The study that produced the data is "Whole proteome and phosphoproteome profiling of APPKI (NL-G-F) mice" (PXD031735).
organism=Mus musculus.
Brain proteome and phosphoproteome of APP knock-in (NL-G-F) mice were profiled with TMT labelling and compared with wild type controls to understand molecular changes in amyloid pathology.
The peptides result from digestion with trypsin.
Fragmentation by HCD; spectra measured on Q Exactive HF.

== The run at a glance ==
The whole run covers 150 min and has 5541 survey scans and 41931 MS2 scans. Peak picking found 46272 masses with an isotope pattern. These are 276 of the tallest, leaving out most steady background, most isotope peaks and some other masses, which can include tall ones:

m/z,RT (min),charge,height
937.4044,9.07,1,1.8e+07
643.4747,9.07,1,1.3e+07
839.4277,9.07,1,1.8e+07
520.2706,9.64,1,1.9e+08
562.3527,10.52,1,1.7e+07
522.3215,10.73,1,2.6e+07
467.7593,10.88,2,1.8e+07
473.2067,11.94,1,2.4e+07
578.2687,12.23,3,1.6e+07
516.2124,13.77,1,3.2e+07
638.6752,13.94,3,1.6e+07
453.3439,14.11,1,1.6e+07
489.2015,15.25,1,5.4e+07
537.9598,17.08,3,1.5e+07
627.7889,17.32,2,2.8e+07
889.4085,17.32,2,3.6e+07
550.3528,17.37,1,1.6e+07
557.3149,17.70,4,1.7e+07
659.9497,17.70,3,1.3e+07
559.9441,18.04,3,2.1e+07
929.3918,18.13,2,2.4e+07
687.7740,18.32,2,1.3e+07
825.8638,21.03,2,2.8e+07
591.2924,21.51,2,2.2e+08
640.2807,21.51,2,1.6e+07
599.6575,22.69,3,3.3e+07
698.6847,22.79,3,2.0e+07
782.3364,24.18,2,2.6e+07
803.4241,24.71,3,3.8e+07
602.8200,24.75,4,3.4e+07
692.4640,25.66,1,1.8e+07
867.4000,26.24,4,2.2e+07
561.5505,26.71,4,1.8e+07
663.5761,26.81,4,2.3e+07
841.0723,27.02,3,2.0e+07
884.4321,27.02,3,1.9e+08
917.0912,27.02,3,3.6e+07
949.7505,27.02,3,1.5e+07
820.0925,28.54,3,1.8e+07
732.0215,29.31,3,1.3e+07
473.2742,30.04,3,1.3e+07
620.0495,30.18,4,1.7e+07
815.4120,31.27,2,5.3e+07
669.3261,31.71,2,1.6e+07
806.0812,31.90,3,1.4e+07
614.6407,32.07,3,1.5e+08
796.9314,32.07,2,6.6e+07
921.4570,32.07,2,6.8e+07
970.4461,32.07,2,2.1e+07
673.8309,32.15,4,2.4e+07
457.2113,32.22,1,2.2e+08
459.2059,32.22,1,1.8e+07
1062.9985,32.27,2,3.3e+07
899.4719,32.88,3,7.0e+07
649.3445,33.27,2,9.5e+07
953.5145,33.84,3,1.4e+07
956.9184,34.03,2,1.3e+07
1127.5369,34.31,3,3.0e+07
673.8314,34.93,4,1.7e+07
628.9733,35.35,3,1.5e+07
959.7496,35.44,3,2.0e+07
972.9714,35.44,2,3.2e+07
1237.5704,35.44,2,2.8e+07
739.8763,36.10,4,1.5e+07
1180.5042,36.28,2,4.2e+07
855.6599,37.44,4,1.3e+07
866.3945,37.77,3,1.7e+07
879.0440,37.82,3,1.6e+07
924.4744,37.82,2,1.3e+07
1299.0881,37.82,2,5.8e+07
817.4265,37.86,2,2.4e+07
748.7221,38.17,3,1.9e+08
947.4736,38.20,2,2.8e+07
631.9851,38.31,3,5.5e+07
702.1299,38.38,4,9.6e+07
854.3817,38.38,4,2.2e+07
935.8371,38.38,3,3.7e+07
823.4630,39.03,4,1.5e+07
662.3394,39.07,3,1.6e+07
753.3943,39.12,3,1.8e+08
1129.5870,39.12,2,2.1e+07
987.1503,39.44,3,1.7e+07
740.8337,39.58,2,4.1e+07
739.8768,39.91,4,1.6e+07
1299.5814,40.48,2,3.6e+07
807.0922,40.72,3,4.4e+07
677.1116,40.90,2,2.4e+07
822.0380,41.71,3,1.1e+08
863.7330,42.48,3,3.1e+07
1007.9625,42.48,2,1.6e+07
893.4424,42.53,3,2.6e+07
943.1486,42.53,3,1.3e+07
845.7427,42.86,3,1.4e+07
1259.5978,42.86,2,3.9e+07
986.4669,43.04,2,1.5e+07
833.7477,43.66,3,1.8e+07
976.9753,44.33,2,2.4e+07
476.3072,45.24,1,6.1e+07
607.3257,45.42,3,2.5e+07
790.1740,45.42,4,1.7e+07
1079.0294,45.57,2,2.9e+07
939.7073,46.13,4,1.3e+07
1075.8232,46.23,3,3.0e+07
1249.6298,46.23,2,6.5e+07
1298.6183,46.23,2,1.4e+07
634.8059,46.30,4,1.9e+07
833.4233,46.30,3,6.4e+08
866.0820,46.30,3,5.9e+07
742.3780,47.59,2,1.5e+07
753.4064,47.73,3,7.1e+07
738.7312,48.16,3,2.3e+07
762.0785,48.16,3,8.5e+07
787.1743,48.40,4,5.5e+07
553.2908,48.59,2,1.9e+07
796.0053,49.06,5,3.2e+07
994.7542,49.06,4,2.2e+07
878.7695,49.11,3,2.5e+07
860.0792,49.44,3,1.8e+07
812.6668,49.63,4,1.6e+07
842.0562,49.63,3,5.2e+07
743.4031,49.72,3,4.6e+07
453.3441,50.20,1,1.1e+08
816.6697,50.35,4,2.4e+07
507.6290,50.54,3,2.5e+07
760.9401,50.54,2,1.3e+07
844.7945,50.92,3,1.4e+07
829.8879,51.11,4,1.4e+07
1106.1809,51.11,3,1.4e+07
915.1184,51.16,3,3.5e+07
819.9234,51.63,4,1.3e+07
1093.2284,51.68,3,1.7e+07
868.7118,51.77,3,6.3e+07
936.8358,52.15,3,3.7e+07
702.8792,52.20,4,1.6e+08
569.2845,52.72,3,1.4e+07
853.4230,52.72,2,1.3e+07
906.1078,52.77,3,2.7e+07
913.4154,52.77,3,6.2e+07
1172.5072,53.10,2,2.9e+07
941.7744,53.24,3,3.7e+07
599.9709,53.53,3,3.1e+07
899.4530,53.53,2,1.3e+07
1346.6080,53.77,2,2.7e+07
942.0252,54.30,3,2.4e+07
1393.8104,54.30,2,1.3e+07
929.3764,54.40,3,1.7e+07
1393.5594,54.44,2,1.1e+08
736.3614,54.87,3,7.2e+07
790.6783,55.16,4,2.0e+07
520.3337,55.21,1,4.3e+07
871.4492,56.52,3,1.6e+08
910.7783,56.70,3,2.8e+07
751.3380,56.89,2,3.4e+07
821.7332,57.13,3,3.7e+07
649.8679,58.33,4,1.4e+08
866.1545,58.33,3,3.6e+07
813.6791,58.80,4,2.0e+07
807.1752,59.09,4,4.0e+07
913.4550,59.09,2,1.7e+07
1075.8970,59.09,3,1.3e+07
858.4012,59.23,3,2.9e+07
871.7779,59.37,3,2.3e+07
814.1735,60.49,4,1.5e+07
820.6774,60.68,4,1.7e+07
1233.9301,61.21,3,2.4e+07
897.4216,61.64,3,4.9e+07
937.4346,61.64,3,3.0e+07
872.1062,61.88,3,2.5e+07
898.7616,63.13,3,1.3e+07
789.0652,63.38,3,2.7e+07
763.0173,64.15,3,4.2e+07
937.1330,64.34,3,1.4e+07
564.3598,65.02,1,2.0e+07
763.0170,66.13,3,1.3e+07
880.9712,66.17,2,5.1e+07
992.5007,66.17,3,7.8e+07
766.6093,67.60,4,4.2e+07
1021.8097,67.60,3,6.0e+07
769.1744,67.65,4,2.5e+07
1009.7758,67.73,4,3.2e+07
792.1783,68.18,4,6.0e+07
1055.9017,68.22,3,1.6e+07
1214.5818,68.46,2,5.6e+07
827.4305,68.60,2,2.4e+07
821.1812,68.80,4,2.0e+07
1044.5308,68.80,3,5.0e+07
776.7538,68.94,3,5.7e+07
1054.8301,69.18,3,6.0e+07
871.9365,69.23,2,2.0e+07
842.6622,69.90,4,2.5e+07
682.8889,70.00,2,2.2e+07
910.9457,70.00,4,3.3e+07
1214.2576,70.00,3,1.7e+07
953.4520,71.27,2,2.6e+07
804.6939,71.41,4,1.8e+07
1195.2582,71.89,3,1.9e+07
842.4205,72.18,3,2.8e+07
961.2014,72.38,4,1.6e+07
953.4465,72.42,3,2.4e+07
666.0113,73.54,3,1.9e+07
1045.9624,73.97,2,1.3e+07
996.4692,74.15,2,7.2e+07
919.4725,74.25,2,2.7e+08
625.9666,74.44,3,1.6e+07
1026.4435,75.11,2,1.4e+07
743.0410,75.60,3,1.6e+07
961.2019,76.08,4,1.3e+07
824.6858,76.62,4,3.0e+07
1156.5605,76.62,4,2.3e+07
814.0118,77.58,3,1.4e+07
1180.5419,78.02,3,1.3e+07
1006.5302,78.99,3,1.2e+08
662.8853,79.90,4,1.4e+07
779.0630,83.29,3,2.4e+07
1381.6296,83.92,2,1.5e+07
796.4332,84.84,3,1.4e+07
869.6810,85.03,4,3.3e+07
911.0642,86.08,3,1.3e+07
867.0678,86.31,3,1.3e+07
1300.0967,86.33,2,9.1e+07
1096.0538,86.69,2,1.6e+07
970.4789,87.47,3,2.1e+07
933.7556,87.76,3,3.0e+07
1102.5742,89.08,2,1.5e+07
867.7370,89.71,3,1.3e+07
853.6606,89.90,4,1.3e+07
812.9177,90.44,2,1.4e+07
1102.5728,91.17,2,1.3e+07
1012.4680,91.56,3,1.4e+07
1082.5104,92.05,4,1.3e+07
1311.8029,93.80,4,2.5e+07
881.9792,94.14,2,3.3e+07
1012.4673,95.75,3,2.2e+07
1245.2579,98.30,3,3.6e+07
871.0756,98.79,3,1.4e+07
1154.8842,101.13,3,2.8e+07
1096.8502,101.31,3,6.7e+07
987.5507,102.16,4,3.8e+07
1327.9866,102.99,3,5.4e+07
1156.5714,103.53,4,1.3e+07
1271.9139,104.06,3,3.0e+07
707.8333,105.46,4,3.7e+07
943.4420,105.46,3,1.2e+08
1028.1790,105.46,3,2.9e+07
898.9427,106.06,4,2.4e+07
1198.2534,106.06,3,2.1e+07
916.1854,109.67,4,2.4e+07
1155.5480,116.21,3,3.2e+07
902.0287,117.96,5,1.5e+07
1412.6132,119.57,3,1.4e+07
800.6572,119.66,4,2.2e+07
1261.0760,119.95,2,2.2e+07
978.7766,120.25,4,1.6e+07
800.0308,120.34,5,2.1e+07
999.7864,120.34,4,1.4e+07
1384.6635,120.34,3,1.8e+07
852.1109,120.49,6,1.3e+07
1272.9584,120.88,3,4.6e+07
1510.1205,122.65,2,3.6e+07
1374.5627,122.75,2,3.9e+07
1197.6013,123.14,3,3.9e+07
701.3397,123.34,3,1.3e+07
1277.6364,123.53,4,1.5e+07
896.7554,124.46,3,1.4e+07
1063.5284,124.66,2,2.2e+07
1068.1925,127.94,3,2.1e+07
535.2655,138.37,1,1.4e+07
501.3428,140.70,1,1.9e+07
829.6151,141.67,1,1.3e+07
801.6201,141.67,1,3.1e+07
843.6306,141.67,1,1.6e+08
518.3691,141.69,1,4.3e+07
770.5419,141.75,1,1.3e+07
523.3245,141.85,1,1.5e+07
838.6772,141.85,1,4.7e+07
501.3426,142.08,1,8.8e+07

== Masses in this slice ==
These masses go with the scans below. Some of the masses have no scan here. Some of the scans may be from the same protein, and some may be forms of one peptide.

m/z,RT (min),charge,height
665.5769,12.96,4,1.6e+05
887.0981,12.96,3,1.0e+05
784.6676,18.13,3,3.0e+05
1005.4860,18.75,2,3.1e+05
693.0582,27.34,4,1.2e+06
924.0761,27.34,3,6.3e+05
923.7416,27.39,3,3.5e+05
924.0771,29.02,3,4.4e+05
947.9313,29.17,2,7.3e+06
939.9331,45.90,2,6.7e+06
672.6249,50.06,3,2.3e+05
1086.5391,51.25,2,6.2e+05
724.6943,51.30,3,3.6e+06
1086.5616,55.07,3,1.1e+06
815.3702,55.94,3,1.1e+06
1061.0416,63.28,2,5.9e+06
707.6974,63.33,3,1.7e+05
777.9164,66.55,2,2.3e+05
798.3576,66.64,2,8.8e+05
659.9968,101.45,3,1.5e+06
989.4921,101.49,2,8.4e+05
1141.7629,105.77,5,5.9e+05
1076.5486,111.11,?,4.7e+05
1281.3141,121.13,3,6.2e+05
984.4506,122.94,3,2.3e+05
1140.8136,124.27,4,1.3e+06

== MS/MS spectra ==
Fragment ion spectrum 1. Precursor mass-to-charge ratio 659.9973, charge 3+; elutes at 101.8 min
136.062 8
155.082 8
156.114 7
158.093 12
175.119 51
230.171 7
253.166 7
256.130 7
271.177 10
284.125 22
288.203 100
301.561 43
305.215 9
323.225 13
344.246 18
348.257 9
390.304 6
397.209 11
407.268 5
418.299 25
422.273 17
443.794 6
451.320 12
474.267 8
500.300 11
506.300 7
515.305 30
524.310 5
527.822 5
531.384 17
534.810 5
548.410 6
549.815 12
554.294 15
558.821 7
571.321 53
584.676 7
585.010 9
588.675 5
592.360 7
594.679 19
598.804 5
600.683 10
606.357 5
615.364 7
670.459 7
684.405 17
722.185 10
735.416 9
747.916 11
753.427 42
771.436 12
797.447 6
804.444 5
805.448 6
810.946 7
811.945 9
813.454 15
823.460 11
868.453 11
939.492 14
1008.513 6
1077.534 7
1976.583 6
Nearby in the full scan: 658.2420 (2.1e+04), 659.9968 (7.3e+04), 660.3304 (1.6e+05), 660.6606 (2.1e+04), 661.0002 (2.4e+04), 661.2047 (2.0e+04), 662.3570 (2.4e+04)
Fragment annotation: {"175.119": "y1 +R", "288.203": "y2 +L", "474.267": "y4 +GE", "571.321": "y5 +P", "684.405": "y6 +L", "418.299": "b1 +[TMTpro]-L", "531.384": "b2 +L", "344.246": "b3 2+ +R", "158.093": "y1-NH3", "271.177": "y2-NH3", "554.294": "y5-NH3", "753.427": "y7-H3PO4", "868.453": "y8-H3PO4", "939.492": "y9-H3PO4", "670.459": "b3-NH3", "422.273": "b5-H3PO4 2+", "515.305": "b7-H3PO4 2+", "598.804": "b8-H3PO4 2+", "390.304": "a1", "155.082": "internal-PG", "284.125": "internal-PGE", "397.209": "internal-LPGE", "305.215": "cleaved tag"}
Proposed peptides: {"[TMTpro]-LLRSS[Phospho]ADS[Phospho]LPGELR": "fair, 70%", "[TMTpro]-LLRS[Phospho]SADS[Phospho]LPGELR": "speculative, 30%"}

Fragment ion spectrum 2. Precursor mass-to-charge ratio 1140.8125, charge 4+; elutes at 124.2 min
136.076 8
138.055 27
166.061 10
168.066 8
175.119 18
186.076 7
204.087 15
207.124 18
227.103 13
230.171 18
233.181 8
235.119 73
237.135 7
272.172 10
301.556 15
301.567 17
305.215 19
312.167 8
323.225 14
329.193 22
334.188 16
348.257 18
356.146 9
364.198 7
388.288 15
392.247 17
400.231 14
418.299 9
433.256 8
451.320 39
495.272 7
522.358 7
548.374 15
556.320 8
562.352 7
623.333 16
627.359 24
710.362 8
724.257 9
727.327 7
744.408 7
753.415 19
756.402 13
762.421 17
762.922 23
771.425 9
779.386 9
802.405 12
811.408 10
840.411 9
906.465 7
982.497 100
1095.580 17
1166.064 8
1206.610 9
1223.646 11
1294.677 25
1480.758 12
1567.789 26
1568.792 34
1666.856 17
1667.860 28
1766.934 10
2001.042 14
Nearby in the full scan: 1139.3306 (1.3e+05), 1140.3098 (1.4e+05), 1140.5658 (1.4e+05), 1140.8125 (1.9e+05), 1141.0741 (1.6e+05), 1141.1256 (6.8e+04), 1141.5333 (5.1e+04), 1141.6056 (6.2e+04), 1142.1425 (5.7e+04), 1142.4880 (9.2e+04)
Fragment annotation: {"175.119": "y1 +R", "329.193": "y3 +PG", "400.231": "y4 +A", "556.320": "y6 +GV", "627.359": "y7 +A", "756.402": "y8 +E", "982.497": "y10 +PE", "1095.580": "y11 +I", "1223.646": "y12 +Q", "1294.677": "y13 +A", "1480.758": "y14 +W", "1567.789": "y15 +S", "1666.856": "y16 +V", "392.247": "b1 +[TMTpro]-S", "623.333": "b4 +SGS", "710.362": "b5 +S", "312.167": "y3-NH3", "1206.610": "y12-NH3", "779.386": "b6-H3PO4", "811.408": "b10-H3PO4 2+", "334.188": "internal-PHV", "356.146": "internal-PEE", "433.256": "internal-PHVV", "305.215": "cleaved tag", "1568.792": "y15 isotope", "1667.860": "y16 isotope"}
Proposed peptides: {"[TMTpro]-SSGSSS[Phospho]QK[TMTpro]TT[Phospho]PEGSELNIPHVVSWAQIPEEAGVAPGR isolated at M+2": "speculative, 35%", "[TMTpro]-SSGSSS[Phospho]QK[TMTpro]TTPEGS[Phospho]ELNIPHVVSWAQIPEEAGVAPGR isolated at M+2": "speculative, 15%", "[TMTpro]-SSGSSSQK[TMTpro]TT[Phospho]PEGS[Phospho]ELNIPHVVSWAQIPEEAGVAPGR isolated at M+2": "speculative, 15%", "[TMTpro]-SSGSSS[Phospho]QK[TMTpro]T[Phospho]TPEGSELNIPHVVSWAQIPEEAGVAPGR isolated at M+2": "speculative, 10%"}

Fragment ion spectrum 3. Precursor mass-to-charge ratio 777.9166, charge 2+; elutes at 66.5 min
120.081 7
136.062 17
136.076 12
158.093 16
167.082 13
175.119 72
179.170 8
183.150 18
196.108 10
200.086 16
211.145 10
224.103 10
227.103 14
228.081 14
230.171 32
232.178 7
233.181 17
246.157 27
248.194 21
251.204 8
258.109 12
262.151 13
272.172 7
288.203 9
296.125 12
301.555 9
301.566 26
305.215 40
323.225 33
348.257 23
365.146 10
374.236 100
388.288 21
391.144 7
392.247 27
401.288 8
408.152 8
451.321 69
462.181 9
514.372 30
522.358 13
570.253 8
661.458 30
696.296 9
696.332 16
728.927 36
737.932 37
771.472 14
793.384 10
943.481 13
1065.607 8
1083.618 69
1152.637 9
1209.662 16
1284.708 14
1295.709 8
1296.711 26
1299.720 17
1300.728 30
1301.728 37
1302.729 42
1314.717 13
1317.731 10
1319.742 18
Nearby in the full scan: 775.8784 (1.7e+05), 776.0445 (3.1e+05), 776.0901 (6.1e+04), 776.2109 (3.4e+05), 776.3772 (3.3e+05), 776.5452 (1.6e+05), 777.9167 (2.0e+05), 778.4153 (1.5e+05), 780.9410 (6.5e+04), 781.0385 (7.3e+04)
Fragment annotation: {"175.119": "y1 +R", "288.203": "y2 +L", "401.288": "y3 +L", "514.372": "y4 +I", "771.472": "y6 +QE", "1083.618": "y9 +PSQ", "158.093": "y1-NH3", "1065.607": "y9-H2O", "943.481": "b6-H3PO4", "728.927": "p-H3PO4 2+", "570.253": "internal-PSQQE", "305.215": "cleaved tag"}
Proposed peptides: {"[TMTpro]-S[Phospho]PSQQEILLR": "firm, 98%"}

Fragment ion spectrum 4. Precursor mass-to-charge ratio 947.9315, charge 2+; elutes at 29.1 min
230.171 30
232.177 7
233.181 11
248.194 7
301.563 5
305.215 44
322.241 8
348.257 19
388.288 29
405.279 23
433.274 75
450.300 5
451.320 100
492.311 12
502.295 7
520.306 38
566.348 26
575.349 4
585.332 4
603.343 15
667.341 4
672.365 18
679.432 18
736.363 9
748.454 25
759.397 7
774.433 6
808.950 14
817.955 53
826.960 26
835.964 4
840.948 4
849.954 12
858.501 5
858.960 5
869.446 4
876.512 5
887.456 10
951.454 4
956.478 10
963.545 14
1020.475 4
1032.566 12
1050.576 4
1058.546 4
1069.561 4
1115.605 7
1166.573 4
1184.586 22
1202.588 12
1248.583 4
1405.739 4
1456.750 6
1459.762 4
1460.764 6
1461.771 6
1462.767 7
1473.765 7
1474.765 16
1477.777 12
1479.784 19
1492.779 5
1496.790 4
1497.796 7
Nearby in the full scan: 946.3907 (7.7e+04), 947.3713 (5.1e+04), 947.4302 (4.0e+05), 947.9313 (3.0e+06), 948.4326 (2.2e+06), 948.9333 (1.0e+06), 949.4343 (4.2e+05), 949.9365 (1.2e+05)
Fragment annotation: {"451.320": "y1 +K[TMTpro]", "566.348": "y2 +D", "679.432": "y3 +L", "433.274": "b1 +[TMTpro]-Q", "520.306": "b2 +S", "667.341": "b3 +M[Oxidation]", "748.454": "y4-H3PO4", "876.512": "y5-H3PO4", "956.478": "y5-H2O", "963.545": "y6-H3PO4", "502.295": "b2-H2O", "603.343": "b3-CH4SO", "736.363": "b4-H3PO4", "951.454": "b6-H3PO4", "405.279": "a1", "492.311": "a2", "305.215": "cleaved tag"}
Proposed peptides: {"[TMTpro]-QSM[Oxidation]S[Phospho]SQS[Phospho]LDK[TMTpro]": "good, 95%"}

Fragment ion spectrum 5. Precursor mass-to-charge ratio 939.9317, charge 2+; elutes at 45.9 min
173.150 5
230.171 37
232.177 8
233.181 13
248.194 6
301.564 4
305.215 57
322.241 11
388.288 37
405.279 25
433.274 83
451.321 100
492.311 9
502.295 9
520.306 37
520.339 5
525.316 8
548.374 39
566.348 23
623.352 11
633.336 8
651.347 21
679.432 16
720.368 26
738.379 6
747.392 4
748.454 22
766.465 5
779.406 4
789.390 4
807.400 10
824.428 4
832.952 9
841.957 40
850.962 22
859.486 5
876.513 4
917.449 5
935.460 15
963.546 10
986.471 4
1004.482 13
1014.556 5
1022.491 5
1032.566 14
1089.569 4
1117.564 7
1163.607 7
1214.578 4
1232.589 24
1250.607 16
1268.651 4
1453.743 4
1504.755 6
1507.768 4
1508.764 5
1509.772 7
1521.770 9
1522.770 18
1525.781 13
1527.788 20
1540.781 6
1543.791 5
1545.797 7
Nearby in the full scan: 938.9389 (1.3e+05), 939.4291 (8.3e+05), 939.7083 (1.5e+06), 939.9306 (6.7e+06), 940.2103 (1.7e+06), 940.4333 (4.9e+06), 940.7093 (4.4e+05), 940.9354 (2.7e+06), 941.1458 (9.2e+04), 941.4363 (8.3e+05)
Compared with scan 4, the neutral mass is about 16.00 Da lighter. Recurring here: that scan's b1, b2, y1, y2 and y3. Shifted by that mass: that scan's b3 to 651.347.
Fragment annotation: {"451.321": "y1 +K[TMTpro]", "566.348": "y2 +D", "679.432": "y3 +L", "433.274": "b1 +[TMTpro]-Q", "520.306": "b2 +S", "651.347": "b3 +M", "748.454": "y4-H3PO4", "876.513": "y5-H3PO4", "963.546": "y6-H3PO4", "502.295": "b2-H2O", "633.336": "b3-H2O", "720.368": "b4-H3PO4", "807.400": "b5-H3PO4", "935.460": "b6-H3PO4", "405.279": "a1", "492.311": "a2", "623.352": "a3", "305.215": "cleaved tag"}
Proposed peptides: {"[TMTpro]-QSMS[Phospho]SQS[Phospho]LDK[TMTpro]": "tentative, 55%", "[TMTpro]-QSMSS[Phospho]QS[Phospho]LDK[TMTpro]": "tentative, 40%"}

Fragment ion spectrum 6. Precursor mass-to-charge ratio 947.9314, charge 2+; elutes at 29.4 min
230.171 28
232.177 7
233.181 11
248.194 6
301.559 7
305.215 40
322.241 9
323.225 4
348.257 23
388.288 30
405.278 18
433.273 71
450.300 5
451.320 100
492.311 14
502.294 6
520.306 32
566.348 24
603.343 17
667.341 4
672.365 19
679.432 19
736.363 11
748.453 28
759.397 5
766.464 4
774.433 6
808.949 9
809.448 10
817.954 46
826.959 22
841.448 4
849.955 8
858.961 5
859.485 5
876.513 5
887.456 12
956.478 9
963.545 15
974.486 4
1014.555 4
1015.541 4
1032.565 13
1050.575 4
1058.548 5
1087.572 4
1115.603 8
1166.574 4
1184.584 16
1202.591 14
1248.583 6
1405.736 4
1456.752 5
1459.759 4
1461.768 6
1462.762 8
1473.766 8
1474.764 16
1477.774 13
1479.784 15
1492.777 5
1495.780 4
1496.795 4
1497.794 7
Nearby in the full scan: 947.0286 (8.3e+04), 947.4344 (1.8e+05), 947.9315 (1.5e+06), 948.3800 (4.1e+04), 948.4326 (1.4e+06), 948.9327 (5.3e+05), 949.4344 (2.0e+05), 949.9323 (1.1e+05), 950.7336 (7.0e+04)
Same precursor as scan 4 and at about the same time. Recurring here: scan 4's b1, b2, b3, y1, y2 and y3.
Fragment annotation: {"451.320": "y1 +K[TMTpro]", "566.348": "y2 +D", "679.432": "y3 +L", "974.486": "y5 +QS[Phospho]", "433.273": "b1 +[TMTpro]-Q", "520.306": "b2 +S", "667.341": "b3 +M[Oxidation]", "748.453": "y4-H3PO4", "876.513": "y5-H3PO4", "956.478": "y5-H2O", "963.545": "y6-H3PO4", "502.294": "b2-H2O", "603.343": "b3-CH4SO", "736.363": "b4-H3PO4", "405.278": "a1", "492.311": "a2", "305.215": "cleaved tag"}
Proposed peptides: {"[TMTpro]-QSM[Oxidation]S[Phospho]SQS[Phospho]LDK[TMTpro]": "fair, 75%", "[TMTpro]-QSM[Oxidation]S[Phospho]S[Phospho]QSLDK[TMTpro]": "speculative, 15%", "[TMTpro]-QS[Phospho]M[Oxidation]SSQS[Phospho]LDK[TMTpro]": "speculative, 5%"}

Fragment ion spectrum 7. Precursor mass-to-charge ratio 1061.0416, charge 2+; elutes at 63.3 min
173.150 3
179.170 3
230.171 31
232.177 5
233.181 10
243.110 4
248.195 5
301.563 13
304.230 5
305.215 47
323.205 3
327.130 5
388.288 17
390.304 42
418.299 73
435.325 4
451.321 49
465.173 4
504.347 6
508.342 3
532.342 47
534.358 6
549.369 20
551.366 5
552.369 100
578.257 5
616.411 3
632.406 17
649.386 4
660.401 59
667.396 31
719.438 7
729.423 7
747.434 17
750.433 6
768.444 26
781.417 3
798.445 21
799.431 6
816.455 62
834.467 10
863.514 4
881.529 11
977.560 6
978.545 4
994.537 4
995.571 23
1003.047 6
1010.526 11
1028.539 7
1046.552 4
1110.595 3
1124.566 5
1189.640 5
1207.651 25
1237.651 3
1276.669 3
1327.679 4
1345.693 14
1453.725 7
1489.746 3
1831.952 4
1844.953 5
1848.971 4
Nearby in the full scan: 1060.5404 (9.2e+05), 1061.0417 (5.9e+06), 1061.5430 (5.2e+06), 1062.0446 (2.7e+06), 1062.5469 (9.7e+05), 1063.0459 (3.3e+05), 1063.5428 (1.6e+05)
Fragment annotation: {"451.321": "y1 +K[TMTpro]", "552.369": "y2 +T", "667.396": "y3 +D", "768.444": "y4 +T", "881.529": "y5 +L", "995.571": "y6 +N", "1110.595": "y7 +D", "1207.651": "y8 +P", "418.299": "b1 +[TMTpro]-L", "532.342": "b2 +N", "660.401": "b3 +Q", "747.434": "b4 +S", "534.358": "y2-H2O", "649.386": "y3-H2O", "750.433": "y4-H2O", "863.514": "y5-H2O", "977.560": "y6-H2O", "978.545": "y6-NH3", "1189.640": "y8-H2O", "1276.669": "y9-H3PO4", "729.423": "b4-H2O", "816.455": "b5-H3PO4", "1028.539": "b7-H3PO4", "390.304": "a1", "504.347": "a2", "632.406": "a3", "719.438": "a4", "243.110": "internal-NQ", "327.130": "internal-PDN", "305.215": "cleaved tag"}
Proposed peptides: {"[TMTpro]-LNQSS[Phospho]PDNLTDTK[TMTpro]": "firm, 99%"}

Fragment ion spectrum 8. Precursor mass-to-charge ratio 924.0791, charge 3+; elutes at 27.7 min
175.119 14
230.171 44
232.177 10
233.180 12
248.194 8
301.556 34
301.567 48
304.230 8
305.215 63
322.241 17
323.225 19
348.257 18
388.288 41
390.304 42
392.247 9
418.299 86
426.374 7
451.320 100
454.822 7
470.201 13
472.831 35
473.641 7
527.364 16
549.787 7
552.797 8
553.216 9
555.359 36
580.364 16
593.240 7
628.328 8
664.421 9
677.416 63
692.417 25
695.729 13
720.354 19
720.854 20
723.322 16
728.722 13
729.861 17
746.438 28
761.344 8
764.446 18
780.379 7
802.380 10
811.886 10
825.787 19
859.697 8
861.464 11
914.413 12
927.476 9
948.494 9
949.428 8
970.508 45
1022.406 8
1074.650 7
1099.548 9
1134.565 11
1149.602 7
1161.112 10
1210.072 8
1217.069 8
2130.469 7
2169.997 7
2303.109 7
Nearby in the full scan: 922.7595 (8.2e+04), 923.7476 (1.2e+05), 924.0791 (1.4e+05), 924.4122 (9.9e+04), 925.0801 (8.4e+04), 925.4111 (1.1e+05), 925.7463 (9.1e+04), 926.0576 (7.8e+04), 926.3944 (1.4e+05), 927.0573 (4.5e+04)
Fragment annotation: {"451.320": "y1 +K[TMTpro]", "580.364": "y2 +E", "677.416": "y3 +P", "418.299": "b1 +[TMTpro]-L", "555.359": "b2 +H", "692.417": "b3 +H", "970.508": "b5 +YD", "1099.548": "b6 +E", "628.328": "b7 2+ +R", "746.438": "y4-H3PO4", "861.464": "y5-H3PO4", "948.494": "y6-H3PO4", "1134.565": "y8-H3PO4", "720.354": "b9-H3PO4 2+", "914.413": "b13-H3PO4 2+", "390.304": "a1", "527.364": "a2", "664.421": "a3", "553.216": "internal-HHYD", "305.215": "cleaved tag", "720.854": "b9-H3PO4 2+ isotope"}
Proposed peptides: {"[TMTpro]-LHHYDERS[Phospho]DGESDS[Phospho]PEK[TMTpro] isolated at M+1": "good, 95%", "[TMTpro]-LHHYDERS[Phospho]DGES[Phospho]DSPEK[TMTpro] isolated at M+1": "speculative, 5%"}

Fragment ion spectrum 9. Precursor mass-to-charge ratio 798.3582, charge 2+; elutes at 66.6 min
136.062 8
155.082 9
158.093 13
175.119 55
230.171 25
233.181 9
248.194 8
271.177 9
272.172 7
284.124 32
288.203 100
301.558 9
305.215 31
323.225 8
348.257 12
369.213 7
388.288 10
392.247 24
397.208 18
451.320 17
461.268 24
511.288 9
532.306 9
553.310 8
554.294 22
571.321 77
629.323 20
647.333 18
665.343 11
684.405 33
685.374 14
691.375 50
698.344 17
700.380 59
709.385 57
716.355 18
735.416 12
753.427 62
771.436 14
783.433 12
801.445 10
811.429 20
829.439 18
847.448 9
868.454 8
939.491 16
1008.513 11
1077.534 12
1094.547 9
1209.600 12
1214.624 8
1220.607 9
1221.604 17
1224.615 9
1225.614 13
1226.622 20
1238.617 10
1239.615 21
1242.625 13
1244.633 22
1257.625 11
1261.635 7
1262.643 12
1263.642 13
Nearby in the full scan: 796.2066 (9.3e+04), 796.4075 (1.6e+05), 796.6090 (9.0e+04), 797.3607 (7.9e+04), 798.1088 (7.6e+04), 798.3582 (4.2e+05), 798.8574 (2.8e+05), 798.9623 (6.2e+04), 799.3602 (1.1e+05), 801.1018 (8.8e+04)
Fragment annotation: {"175.119": "y1 +R", "288.203": "y2 +L", "571.321": "y5 +PGE", "684.405": "y6 +L", "392.247": "b1 +[TMTpro]-S", "158.093": "y1-NH3", "271.177": "y2-NH3", "553.310": "y5-H2O", "554.294": "y5-NH3", "753.427": "y7-H3PO4", "868.454": "y8-H3PO4", "939.491": "y9-H3PO4", "461.268": "b2-H3PO4", "532.306": "b3-H3PO4", "647.333": "b4-H3PO4", "284.124": "internal-PGE", "397.208": "internal-LPGE", "305.215": "cleaved tag"}
Proposed peptides: {"[TMTpro]-SS[Phospho]ADS[Phospho]LPGELR": "firm, 98%"}

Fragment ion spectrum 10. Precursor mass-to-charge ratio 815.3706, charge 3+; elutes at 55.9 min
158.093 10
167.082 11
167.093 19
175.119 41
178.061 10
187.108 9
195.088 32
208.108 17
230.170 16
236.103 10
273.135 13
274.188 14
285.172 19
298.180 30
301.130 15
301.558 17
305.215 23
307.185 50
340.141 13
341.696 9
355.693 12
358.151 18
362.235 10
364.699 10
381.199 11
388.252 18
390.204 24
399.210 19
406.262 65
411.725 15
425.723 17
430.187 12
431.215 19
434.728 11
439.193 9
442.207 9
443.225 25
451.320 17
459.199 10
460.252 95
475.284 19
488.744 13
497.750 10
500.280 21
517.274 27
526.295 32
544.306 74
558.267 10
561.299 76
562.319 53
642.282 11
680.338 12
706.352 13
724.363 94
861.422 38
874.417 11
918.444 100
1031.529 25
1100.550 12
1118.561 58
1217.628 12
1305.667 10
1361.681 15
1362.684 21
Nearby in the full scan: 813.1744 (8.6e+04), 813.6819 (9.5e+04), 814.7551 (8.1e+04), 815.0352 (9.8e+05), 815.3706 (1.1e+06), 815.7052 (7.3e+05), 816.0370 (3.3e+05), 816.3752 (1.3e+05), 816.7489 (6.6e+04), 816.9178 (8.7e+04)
Fragment annotation: -
Proposed peptides: none found

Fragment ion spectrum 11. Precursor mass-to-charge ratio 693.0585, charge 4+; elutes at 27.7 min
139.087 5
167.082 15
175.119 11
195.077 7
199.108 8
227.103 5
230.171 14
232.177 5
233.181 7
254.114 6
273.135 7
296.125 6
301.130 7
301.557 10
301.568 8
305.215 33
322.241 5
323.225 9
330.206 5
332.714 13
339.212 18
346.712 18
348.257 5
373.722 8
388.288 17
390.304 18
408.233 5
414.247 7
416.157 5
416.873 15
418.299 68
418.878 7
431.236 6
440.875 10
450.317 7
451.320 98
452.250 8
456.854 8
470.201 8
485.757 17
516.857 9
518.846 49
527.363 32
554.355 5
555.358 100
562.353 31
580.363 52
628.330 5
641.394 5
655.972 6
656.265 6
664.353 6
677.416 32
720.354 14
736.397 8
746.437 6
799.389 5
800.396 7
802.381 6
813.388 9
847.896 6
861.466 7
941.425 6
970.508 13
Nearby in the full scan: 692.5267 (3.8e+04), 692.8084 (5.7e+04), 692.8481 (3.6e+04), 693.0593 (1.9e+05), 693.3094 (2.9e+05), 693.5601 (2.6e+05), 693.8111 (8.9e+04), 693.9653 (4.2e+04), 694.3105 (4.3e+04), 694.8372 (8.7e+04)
Fragment annotation: {"451.320": "y1 +K[TMTpro]", "580.363": "y2 +E", "677.416": "y3 +P", "339.212": "y3 2+", "418.299": "b1 +[TMTpro]-L", "555.358": "b2 +H", "346.712": "b3 2+ +H", "970.508": "b5 +YD", "485.757": "b5 2+", "628.330": "b7 2+ +ER", "562.353": "y2-H2O", "330.206": "y3-H2O 2+", "746.437": "y4-H3PO4", "373.722": "y4-H3PO4 2+", "861.466": "y5-H3PO4", "941.425": "y5-H2O", "431.236": "y5-H3PO4 2+", "720.354": "b9-H3PO4 2+", "813.388": "b11-H3PO4 2+", "390.304": "a1", "527.363": "a2", "199.108": "internal-PE-CO", "227.103": "internal-PE", "273.135": "internal-HY-CO", "301.130": "internal-HY", "416.157": "internal-HYD", "305.215": "cleaved tag"}
Proposed peptides: {"[TMTpro]-LHHYDERS[Phospho]DGESDS[Phospho]PEK[TMTpro]": "good, 95%"}

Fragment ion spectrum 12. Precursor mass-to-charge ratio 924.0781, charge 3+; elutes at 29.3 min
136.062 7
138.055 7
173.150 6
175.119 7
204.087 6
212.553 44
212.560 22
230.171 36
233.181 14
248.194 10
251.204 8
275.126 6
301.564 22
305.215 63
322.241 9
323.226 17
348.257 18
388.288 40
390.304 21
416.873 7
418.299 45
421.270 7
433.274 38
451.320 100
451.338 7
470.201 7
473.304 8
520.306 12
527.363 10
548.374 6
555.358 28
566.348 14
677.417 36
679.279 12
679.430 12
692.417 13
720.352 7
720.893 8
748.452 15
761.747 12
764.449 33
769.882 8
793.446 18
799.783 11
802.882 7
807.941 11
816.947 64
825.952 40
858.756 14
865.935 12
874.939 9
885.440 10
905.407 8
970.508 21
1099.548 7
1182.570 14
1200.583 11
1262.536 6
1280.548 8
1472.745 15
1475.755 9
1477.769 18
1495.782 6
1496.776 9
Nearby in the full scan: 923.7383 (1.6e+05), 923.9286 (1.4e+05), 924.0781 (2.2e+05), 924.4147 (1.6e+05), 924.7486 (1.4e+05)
Fragment annotation: {"451.320": "y1 +K[TMTpro]", "677.417": "y3 +PE", "764.449": "y4 +S", "418.299": "b1 +[TMTpro]-L", "555.358": "b2 +H", "692.417": "b3 +H", "970.508": "b5 +YD", "1099.548": "b6 +E", "720.352": "b9-H3PO4 2+", "390.304": "a1", "527.363": "a2", "305.215": "cleaved tag"}
Proposed peptides: {"[TMTpro]-LHHYDERS[Phospho]DGES[Phospho]DSPEK[TMTpro] isolated at M+1": "good, 90%"}

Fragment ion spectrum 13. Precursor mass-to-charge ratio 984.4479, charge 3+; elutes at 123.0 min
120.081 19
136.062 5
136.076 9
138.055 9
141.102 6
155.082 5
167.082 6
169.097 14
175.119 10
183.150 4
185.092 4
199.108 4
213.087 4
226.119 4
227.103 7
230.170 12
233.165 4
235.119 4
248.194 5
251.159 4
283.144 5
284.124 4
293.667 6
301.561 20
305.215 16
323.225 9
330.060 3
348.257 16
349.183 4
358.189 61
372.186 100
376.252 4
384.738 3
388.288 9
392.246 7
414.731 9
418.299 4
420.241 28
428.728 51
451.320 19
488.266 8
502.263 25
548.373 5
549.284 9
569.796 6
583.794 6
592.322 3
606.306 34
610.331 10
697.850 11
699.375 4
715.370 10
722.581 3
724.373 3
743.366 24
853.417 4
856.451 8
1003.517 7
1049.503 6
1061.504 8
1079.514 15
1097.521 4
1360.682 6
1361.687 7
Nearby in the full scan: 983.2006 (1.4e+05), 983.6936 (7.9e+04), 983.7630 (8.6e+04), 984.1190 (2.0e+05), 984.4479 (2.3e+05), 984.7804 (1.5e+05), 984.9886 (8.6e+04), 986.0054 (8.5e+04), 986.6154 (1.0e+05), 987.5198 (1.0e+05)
Fragment annotation: {"175.119": "y1 +R", "420.241": "b1 +[TMTpro]-D", "549.284": "b2 +E", "606.306": "b3 +G", "743.366": "b4 +H", "372.186": "b4 2+", "856.451": "b5 +L", "428.728": "b5 2+", "1003.517": "b6 +F", "502.263": "b6 2+", "583.794": "b7 2+ +Y", "697.850": "b9 2+ +ID", "392.246": "a1", "715.370": "a4", "141.102": "internal-PA-CO", "169.097": "internal-PA", "185.092": "internal-DP-CO", "199.108": "internal-PE-CO", "213.087": "internal-DP", "227.103": "internal-PE", "284.124": "internal-DPA", "120.081": "imm F", "136.076": "imm Y", "305.215": "cleaved tag"}
Proposed peptides: {"[TMTpro]-DEGHLFYIDPAIPEENPS[Phospho]LS[Phospho]SR isolated at M+1": "speculative, 25%", "[TMTpro]-DEGHLFYIDPAIPEENPS[Phospho]LSS[Phospho]R isolated at M+1": "speculative, 25%", "[TMTpro]-DEGHLFYIDPAIPEENPSLS[Phospho]S[Phospho]R isolated at M+1": "speculative, 25%", "[TMTpro]-DEGHLFY[Phospho]IDPAIPEENPS[Phospho]LSSR isolated at M+1": "speculative, 10%"}

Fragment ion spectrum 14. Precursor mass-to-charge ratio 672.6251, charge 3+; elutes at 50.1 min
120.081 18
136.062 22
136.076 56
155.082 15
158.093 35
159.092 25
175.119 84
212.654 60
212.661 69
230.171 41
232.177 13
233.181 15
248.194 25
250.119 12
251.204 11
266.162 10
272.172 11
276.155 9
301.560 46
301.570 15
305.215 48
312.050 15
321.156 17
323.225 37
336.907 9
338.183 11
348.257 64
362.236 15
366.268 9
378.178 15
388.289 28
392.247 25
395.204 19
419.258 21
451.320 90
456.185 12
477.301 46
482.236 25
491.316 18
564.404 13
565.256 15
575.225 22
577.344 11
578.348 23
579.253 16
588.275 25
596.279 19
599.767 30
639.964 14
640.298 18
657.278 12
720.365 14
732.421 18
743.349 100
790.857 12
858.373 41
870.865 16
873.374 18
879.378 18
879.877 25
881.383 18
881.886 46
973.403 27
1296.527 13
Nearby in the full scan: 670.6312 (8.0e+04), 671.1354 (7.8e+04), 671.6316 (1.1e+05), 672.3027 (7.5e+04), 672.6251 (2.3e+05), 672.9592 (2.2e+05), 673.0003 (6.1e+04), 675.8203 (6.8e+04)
Fragment annotation: {"175.119": "y1 +R", "338.183": "y2 +Y", "395.204": "y3 +G", "482.236": "y4 +S", "596.279": "y5 +N", "743.349": "y6 +F", "858.373": "y7 +D", "973.403": "y8 +D", "565.256": "y9 2+ +R", "362.236": "b1 +[TMTpro]-G", "419.258": "b2 +G", "720.365": "b4 +WD", "158.093": "y1-NH3", "321.156": "y2-NH3", "378.178": "y3-NH3", "579.253": "y5-NH3", "599.767": "y10-H3PO4 2+", "657.278": "y11-H3PO4 2+", "588.275": "b8-H3PO4 2+", "790.857": "b12-H3PO4 2+", "577.344": "a3", "639.964": "p-H3PO4 3+", "120.081": "imm F", "136.076": "imm Y", "159.092": "imm W", "305.215": "cleaved tag", "640.298": "p-H3PO4 3+ isotope"}
Proposed peptides: {"[TMTpro]-GGWDS[Phospho]RDDFNSGYR": "firm, 99%"}

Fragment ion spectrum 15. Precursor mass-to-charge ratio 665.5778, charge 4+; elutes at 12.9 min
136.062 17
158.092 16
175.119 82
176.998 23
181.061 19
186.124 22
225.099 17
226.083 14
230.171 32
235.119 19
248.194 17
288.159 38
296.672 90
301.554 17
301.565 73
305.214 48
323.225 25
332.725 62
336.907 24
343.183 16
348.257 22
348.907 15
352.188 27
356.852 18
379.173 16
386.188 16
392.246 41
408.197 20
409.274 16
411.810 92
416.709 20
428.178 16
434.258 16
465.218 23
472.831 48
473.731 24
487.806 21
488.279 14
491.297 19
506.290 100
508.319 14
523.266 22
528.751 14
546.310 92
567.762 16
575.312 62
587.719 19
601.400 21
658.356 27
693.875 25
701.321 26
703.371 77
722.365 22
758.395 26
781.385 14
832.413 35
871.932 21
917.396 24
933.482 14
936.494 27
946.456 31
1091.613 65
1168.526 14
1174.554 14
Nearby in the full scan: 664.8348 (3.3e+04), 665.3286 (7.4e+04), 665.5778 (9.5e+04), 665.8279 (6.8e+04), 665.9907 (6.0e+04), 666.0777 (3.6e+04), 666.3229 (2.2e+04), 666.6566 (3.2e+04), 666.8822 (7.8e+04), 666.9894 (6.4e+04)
Fragment annotation: {"175.119": "y1 +R", "332.725": "y3 2+ +GK[TMTpro]", "1091.613": "y7", "546.310": "y7 2+", "658.356": "y9 2+ +SH", "693.875": "y10 2+ +A", "758.395": "y11 2+ +E", "392.246": "b1 +[TMTpro]-S", "506.290": "b2 +N", "158.092": "y1-NH3", "488.279": "b2-H2O", "575.312": "b3-H3PO4", "703.371": "b4-H3PO4", "832.413": "b5-H3PO4", "946.456": "b6-H3PO4", "428.178": "internal-PSQD", "305.214": "cleaved tag"}
Proposed peptides: {"[TMTpro]-SNS[Phospho]QENVEASHPSQDGK[TMTpro]R isolated at M+1": "firm, 99%"}

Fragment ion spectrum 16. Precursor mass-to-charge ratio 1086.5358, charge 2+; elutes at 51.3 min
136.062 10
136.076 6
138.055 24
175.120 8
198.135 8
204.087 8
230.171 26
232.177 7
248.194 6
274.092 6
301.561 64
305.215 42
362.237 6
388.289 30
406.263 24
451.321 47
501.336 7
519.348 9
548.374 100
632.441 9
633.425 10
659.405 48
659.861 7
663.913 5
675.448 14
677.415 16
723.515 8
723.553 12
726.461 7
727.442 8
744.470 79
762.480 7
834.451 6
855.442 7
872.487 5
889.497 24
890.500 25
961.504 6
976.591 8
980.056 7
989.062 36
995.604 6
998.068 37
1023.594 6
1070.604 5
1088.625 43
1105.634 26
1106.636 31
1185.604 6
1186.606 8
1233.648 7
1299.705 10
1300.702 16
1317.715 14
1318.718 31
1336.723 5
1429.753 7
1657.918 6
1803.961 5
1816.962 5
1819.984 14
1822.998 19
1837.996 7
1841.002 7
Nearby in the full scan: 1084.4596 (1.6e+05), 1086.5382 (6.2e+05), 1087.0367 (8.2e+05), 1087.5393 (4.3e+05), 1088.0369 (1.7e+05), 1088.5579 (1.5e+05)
Fragment annotation: {"451.321": "y1 +K[TMTpro]", "548.374": "y2 +P", "677.415": "y3 +E", "889.497": "y5 +PD", "406.263": "b1 +[TMTpro]-T", "519.348": "b2 +I", "675.448": "b3 +R", "762.480": "b4 +S", "659.405": "y3-H2O", "501.336": "b2-H2O", "744.470": "b4-H2O", "1185.604": "b7-H3PO4", "136.076": "imm Y", "305.215": "cleaved tag", "890.500": "y5 isotope", "1186.606": "b7-H3PO4 isotope"}
Proposed peptides: {"[TMTpro]-TIRSPY[Phospho]T[Phospho]PDEPK[TMTpro]": "tentative, 60%", "[TMTpro]-TIRS[Phospho]PYT[Phospho]PDEPK[TMTpro]": "speculative, 25%", "[TMTpro]-TIRS[Phospho]PY[Phospho]TPDEPK[TMTpro]": "speculative, 10%"}

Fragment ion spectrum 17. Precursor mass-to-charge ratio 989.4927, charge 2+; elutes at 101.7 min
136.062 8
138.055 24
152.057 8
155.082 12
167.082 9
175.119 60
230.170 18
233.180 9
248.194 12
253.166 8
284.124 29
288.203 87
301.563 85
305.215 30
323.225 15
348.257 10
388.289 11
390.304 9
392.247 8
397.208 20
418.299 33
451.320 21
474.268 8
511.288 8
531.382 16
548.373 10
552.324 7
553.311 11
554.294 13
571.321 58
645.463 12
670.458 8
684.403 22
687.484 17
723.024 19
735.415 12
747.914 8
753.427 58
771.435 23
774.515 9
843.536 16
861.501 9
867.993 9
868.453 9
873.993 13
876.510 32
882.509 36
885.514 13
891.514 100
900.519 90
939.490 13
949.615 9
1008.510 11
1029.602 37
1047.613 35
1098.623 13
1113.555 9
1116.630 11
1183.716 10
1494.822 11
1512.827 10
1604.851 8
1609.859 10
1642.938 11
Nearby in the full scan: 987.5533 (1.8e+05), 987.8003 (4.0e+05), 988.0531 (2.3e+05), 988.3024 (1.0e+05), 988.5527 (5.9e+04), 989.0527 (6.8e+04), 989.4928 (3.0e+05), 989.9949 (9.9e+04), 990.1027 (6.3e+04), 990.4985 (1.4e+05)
Against scan 9, this peptide measures about 382.27 Da heavier. Recurring here: that scan's y1, y2, y5 and y6. Shifted by that mass: that scan's b1 to 774.515 (b4 here).
Fragment annotation: {"175.119": "y1 +R", "288.203": "y2 +L", "474.268": "y4 +GE", "571.321": "y5 +P", "684.403": "y6 +L", "418.299": "b1 +[TMTpro]-L", "531.382": "b2 +L", "687.484": "b3 +R", "774.515": "b4 +S", "553.311": "y5-H2O", "554.294": "y5-NH3", "753.427": "y7-H3PO4", "868.453": "y8-H3PO4", "939.490": "y9-H3PO4", "670.458": "b3-NH3", "843.536": "b5-H3PO4", "1029.602": "b7-H3PO4", "390.304": "a1", "284.124": "internal-PGE", "397.208": "internal-LPGE", "305.215": "cleaved tag"}
Proposed peptides: {"[TMTpro]-LLRSS[Phospho]ADS[Phospho]LPGELR": "good, 95%"}

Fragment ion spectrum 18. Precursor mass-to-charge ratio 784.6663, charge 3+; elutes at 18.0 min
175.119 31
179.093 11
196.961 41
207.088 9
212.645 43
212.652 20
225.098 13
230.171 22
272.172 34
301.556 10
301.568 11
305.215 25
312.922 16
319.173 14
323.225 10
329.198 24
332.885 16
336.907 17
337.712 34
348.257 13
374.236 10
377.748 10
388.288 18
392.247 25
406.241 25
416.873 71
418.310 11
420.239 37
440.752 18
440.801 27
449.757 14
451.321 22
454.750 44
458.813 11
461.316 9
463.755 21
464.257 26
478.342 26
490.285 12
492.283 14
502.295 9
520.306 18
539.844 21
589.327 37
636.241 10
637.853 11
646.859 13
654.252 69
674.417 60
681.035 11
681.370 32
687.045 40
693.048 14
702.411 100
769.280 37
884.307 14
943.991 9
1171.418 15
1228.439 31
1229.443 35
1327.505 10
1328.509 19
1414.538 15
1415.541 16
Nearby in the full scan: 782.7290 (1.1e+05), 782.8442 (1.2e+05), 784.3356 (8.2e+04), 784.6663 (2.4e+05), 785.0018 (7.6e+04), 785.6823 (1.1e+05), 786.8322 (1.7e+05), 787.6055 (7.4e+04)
Fragment annotation: {"175.119": "y1 +R", "319.173": "y3 +GS", "654.252": "y6 +SSC[+58.0055]", "769.280": "y7 +D", "884.307": "y8 +D", "1171.418": "y11 +GTE", "1228.439": "y12 +G", "1327.505": "y13 +V", "1414.538": "y14 +S", "392.247": "b1 +[+304.2071]-S", "520.306": "b2 +Q", "636.241": "y6-H2O", "502.295": "b2-H2O", "589.327": "b3-H3PO4", "702.411": "b4-H3PO4", "420.239": "b5-H3PO4 2+", "463.755": "b6-H3PO4 2+", "305.215": "cleaved tag", "464.257": "b6-H3PO4 2+ isotope", "1229.443": "y12 isotope", "1328.509": "y13 isotope", "1415.541": "y14 isotope"}
Proposed peptides: {"[+304.2071]-SQS[+79.9663]LHSVGGTEDDSSC[+58.0055]GSR isolated at M+1": "good, 90%"}

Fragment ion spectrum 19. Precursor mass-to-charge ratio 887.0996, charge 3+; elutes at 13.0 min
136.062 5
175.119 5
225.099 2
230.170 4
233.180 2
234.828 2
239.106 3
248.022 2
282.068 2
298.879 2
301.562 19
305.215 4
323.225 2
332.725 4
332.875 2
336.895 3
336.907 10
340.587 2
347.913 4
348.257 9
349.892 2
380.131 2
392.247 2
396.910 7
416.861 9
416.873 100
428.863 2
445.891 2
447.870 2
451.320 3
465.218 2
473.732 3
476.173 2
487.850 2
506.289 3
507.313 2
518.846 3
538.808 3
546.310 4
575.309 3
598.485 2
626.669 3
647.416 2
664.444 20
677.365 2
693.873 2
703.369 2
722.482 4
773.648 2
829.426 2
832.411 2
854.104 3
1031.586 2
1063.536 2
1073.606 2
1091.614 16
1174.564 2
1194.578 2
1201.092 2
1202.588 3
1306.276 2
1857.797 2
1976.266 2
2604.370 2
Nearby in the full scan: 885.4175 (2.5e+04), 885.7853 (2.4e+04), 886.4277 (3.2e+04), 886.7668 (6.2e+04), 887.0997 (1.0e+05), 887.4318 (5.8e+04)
Fragment annotation: {"175.119": "y1 +R", "664.444": "y3 +GK[TMTpro]", "332.725": "y3 2+", "1091.614": "y7", "546.310": "y7 2+", "693.873": "y10 2+ +ASH", "392.247": "b1 +[TMTpro]-S", "506.289": "b2 +N", "647.416": "y3-NH3", "1073.606": "y7-H2O", "575.309": "b3-H3PO4", "703.369": "b4-H3PO4", "832.411": "b5-H3PO4", "1174.564": "b8-H3PO4", "854.104": "p-H3PO4 3+", "305.215": "cleaved tag"}
Proposed peptides: {"[TMTpro]-SNS[Phospho]QENVEASHPSQDGK[TMTpro]R isolated at M+1": "firm, 98%"}

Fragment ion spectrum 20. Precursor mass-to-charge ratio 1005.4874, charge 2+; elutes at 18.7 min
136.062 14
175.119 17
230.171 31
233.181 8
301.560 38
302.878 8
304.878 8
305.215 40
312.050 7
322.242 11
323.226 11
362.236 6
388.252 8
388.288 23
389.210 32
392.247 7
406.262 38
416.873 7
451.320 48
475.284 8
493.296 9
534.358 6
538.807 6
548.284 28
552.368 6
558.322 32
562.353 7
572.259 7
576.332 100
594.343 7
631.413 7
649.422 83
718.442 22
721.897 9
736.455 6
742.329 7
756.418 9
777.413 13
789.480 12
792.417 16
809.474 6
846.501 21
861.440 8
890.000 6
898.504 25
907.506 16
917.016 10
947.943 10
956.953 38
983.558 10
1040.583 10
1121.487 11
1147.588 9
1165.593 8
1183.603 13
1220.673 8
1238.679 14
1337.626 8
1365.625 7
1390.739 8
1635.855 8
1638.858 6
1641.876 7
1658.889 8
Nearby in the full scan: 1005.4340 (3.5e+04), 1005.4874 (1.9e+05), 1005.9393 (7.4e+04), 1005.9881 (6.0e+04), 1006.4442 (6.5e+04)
Fragment annotation: {"451.320": "y1 +K[TMTpro]", "552.368": "y2 +T", "649.422": "y3 +P", "406.262": "b1 +[TMTpro]-T", "493.296": "b2 +S", "534.358": "y2-H2O", "631.413": "y3-H2O", "718.442": "y4-H3PO4", "789.480": "y5-H3PO4", "846.501": "y6-H3PO4", "983.558": "y7-H3PO4", "1040.583": "y8-H3PO4", "1238.679": "y10-H3PO4", "475.284": "b2-H2O", "576.332": "b3-H3PO4", "305.215": "cleaved tag"}
Proposed peptides: {"[TMTpro]-TST[Phospho]PTGHGAS[Phospho]PTK[TMTpro]": "fair, 80%", "[TMTpro]-TSTPT[Phospho]GHGAS[Phospho]PTK[TMTpro]": "speculative, 20%"}

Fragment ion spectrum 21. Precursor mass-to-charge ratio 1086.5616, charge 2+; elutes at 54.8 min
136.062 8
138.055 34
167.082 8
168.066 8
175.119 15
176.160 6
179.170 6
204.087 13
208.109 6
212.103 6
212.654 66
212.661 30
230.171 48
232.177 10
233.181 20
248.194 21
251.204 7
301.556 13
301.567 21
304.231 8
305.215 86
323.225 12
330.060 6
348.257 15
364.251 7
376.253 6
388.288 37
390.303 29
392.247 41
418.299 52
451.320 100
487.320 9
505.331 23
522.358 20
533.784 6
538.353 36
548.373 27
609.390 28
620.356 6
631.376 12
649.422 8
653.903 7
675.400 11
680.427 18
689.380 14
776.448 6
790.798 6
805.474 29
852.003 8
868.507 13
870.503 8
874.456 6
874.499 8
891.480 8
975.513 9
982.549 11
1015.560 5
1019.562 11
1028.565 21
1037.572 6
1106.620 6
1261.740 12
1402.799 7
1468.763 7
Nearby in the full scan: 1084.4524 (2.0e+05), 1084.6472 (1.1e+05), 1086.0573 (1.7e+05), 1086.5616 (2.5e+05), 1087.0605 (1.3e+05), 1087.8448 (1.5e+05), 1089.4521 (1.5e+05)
Fragment annotation: {"451.320": "y1 +K[TMTpro]", "538.353": "y2 +S", "609.390": "y3 +A", "680.427": "y4 +A", "868.507": "y6 +ST", "982.549": "y7 +N", "418.299": "b1 +[TMTpro]-L", "505.331": "b2 +S", "487.320": "b2-H2O", "675.400": "b4-H3PO4", "891.480": "b6-H3PO4", "390.303": "a1", "305.215": "cleaved tag"}
Proposed peptides: {"[TMTpro]-LSTS[Phospho]SETVNSTAASK[TMTpro] isolated at M+1": "tentative, 45%", "[TMTpro]-LST[Phospho]SSETVNSTAASK[TMTpro] isolated at M+1": "speculative, 30%", "[TMTpro]-LSTSS[Phospho]ETVNSTAASK[TMTpro] isolated at M+1": "speculative, 15%"}

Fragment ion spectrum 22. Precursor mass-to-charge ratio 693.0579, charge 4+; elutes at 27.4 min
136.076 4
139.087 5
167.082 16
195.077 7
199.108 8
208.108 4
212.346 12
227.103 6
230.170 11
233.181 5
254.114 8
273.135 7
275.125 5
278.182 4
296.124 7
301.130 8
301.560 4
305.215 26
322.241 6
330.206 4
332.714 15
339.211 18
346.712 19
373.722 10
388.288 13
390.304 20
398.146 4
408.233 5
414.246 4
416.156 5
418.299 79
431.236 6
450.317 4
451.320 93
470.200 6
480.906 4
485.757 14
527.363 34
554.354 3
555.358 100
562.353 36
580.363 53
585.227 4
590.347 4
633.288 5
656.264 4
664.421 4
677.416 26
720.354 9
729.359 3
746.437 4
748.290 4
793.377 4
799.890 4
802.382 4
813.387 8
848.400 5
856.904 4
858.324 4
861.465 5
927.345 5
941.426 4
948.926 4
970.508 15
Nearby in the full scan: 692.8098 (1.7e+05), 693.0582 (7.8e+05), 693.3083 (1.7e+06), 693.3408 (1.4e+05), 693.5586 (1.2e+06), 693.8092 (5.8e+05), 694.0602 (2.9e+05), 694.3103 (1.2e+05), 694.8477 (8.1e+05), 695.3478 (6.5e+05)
Same precursor as scan 11 and at about the same time. Shared peaks include scan 11's b2, b3 2+, b5, b5 2+, y1, y2, y3 and y3 2+.
Fragment annotation: {"451.320": "y1 +K[TMTpro]", "580.363": "y2 +E", "677.416": "y3 +P", "339.211": "y3 2+", "418.299": "b1 +[TMTpro]-L", "555.358": "b2 +H", "278.182": "b2 2+", "346.712": "b3 2+ +H", "970.508": "b5 +YD", "485.757": "b5 2+", "562.353": "y2-H2O", "330.206": "y3-H2O 2+", "746.437": "y4-H3PO4", "373.722": "y4-H3PO4 2+", "861.465": "y5-H3PO4", "941.426": "y5-H2O", "431.236": "y5-H3PO4 2+", "720.354": "b9-H3PO4 2+", "813.387": "b11-H3PO4 2+", "856.904": "b12-H3PO4 2+", "390.304": "a1", "527.363": "a2", "664.421": "a3", "199.108": "internal-PE-CO", "227.103": "internal-PE", "273.135": "internal-HY-CO", "275.125": "internal-HH", "301.130": "internal-HY", "416.156": "internal-HYD", "136.076": "imm Y", "305.215": "cleaved tag"}
Proposed peptides: {"[TMTpro]-LHHYDERS[Phospho]DGESDS[Phospho]PEK[TMTpro]": "good, 85%", "[TMTpro]-LHHYDERSDGES[Phospho]DS[Phospho]PEK[TMTpro]": "speculative, 10%"}

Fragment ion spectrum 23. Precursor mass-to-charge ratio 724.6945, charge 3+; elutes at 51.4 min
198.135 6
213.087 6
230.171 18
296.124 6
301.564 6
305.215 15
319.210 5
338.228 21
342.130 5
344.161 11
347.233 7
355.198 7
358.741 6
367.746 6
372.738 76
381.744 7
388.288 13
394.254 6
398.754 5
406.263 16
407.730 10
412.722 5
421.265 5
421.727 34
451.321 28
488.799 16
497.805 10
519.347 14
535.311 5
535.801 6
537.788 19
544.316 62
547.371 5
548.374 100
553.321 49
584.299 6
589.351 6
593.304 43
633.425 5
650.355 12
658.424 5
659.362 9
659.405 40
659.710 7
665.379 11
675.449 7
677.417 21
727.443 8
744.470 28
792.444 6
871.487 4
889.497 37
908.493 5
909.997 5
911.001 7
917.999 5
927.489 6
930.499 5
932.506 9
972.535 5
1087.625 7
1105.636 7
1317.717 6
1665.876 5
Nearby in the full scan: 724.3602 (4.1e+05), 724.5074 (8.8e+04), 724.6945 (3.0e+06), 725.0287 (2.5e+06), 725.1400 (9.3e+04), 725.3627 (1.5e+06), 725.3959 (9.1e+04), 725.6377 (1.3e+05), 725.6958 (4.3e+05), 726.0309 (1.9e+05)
Fragment annotation: {"451.321": "y1 +K[TMTpro]", "548.374": "y2 +P", "677.417": "y3 +E", "792.444": "y4 +D", "889.497": "y5 +P", "406.263": "b1 +[TMTpro]-T", "519.347": "b2 +I", "675.449": "b3 +R", "338.228": "b3 2+", "421.727": "b4 2+ +S[Phospho]", "659.405": "y3-H2O", "871.487": "y5-H2O", "972.535": "y6-H3PO4", "658.424": "b3-NH3", "744.470": "b4-H3PO4", "372.738": "b4-H3PO4 2+", "412.722": "b4-H2O 2+", "421.265": "b5-H3PO4 2+", "593.304": "b7-H3PO4 2+", "213.087": "internal-PD", "342.130": "internal-PDE", "305.215": "cleaved tag"}
Proposed peptides: {"[TMTpro]-TIRS[Phospho]PYT[Phospho]PDEPK[TMTpro]": "good, 95%"}

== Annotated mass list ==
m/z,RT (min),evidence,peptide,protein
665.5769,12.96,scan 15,[TMTpro]-SNS[Phospho]QENVEASHPSQDGK[TMTpro]R isolated at M+1,Apba1
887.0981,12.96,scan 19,[TMTpro]-SNS[Phospho]QENVEASHPSQDGK[TMTpro]R isolated at M+1,Apba1
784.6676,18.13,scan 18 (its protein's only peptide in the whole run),[+304.2071]-SQS[+79.9663]LHSVGGTEDDSSC[+58.0055]GSR isolated at M+1,Nyap2 (rests on one peptide)
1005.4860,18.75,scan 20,[TMTpro]-TST[Phospho]PTGHGAS[Phospho]PTK[TMTpro] (site uncertain),Dagla
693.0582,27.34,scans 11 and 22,[TMTpro]-LHHYDERS[Phospho]DGESDS[Phospho]PEK[TMTpro],Apba1
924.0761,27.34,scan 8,[TMTpro]-LHHYDERS[Phospho]DGESDS[Phospho]PEK[TMTpro] isolated at M+1 (site uncertain),Apba1
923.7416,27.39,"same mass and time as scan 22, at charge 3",[TMTpro]-LHHYDERS[Phospho]DGESDS[Phospho]PEK[TMTpro] (site uncertain),Apba1
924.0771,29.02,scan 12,[TMTpro]-LHHYDERS[Phospho]DGES[Phospho]DSPEK[TMTpro] isolated at M+1,Apba1
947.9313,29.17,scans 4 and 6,[TMTpro]-QSM[Oxidation]S[Phospho]SQS[Phospho]LDK[TMTpro],Apba1
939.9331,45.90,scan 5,[TMTpro]-QSMS[Phospho]SQS[Phospho]LDK[TMTpro] (site uncertain),Apba1
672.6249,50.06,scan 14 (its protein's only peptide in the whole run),[TMTpro]-GGWDS[Phospho]RDDFNSGYR,Eif4h (rests on one peptide)
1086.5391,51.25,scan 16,[TMTpro]-TIRSPY[Phospho]T[Phospho]PDEPK[TMTpro] (site uncertain),Apba1
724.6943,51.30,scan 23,[TMTpro]-TIRS[Phospho]PYT[Phospho]PDEPK[TMTpro],Apba1
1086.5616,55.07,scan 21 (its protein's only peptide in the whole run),[TMTpro]-LSTS[Phospho]SETVNSTAASK[TMTpro] isolated at M+1 (site uncertain),Nyap2 (rests on one peptide)
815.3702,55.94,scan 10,unassigned,-
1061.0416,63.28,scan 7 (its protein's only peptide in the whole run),[TMTpro]-LNQSS[Phospho]PDNLTDTK[TMTpro],Camsap2 (rests on one peptide)
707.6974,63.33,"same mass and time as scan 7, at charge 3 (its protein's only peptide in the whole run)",[TMTpro]-LNQSS[Phospho]PDNLTDTK[TMTpro],Camsap2 (rests on one peptide)
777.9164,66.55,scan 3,[TMTpro]-S[Phospho]PSQQEILLR,Dagla
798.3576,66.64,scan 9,[TMTpro]-SS[Phospho]ADS[Phospho]LPGELR,Ncoa5
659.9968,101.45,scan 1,[TMTpro]-LLRSS[Phospho]ADS[Phospho]LPGELR (site uncertain),Ncoa5
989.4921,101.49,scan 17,[TMTpro]-LLRSS[Phospho]ADS[Phospho]LPGELR,Ncoa5
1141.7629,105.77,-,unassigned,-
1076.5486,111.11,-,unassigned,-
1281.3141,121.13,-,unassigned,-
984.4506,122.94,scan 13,[TMTpro]-DEGHLFYIDPAIPEENPS[Phospho]LS[Phospho]SR isolated at M+1 (site uncertain),Dagla
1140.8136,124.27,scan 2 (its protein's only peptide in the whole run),[TMTpro]-SSGSSS[Phospho]QK[TMTpro]TT[Phospho]PEGSELNIPHVVSWAQIPEEAGVAPGR isolated at M+2 (only a guess),"Camsap2, if the peptide is right (rests on one peptide)"

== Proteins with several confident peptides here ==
- Scans 1, 9 and 17: 2 peptides of Nuclear receptor coactivator 5 (Ncoa5, B7ZC24). These scans cover residues 374-387 of its 406 residues.
- Scans 3, 13 and 20: 3 peptides of Diacylglycerol lipase-alpha (Dagla, Q6WQJ1). These scans cover residues 818-839, 954-963 and 1023-1035 of its 1044 residues.
- Scans 4, 5, 6, 8, 11, 12, 15, 16, 19, 22 and 23: 4 peptides of Amyloid-beta A4 precursor protein-binding family A member 1 (Apba1, B2RUJ5). These scans cover residues 239-255, 283-292, 369-380 and 571-588 of its 842 residues.
- Scans 18 and 21: 2 peptides of Neuronal tyrosine-phosphorylated phosphoinositide-3-kinase adapter 2 (Nyap2, Q8BM65). These scans cover residues 118-136 and 151-165 of its 682 residues.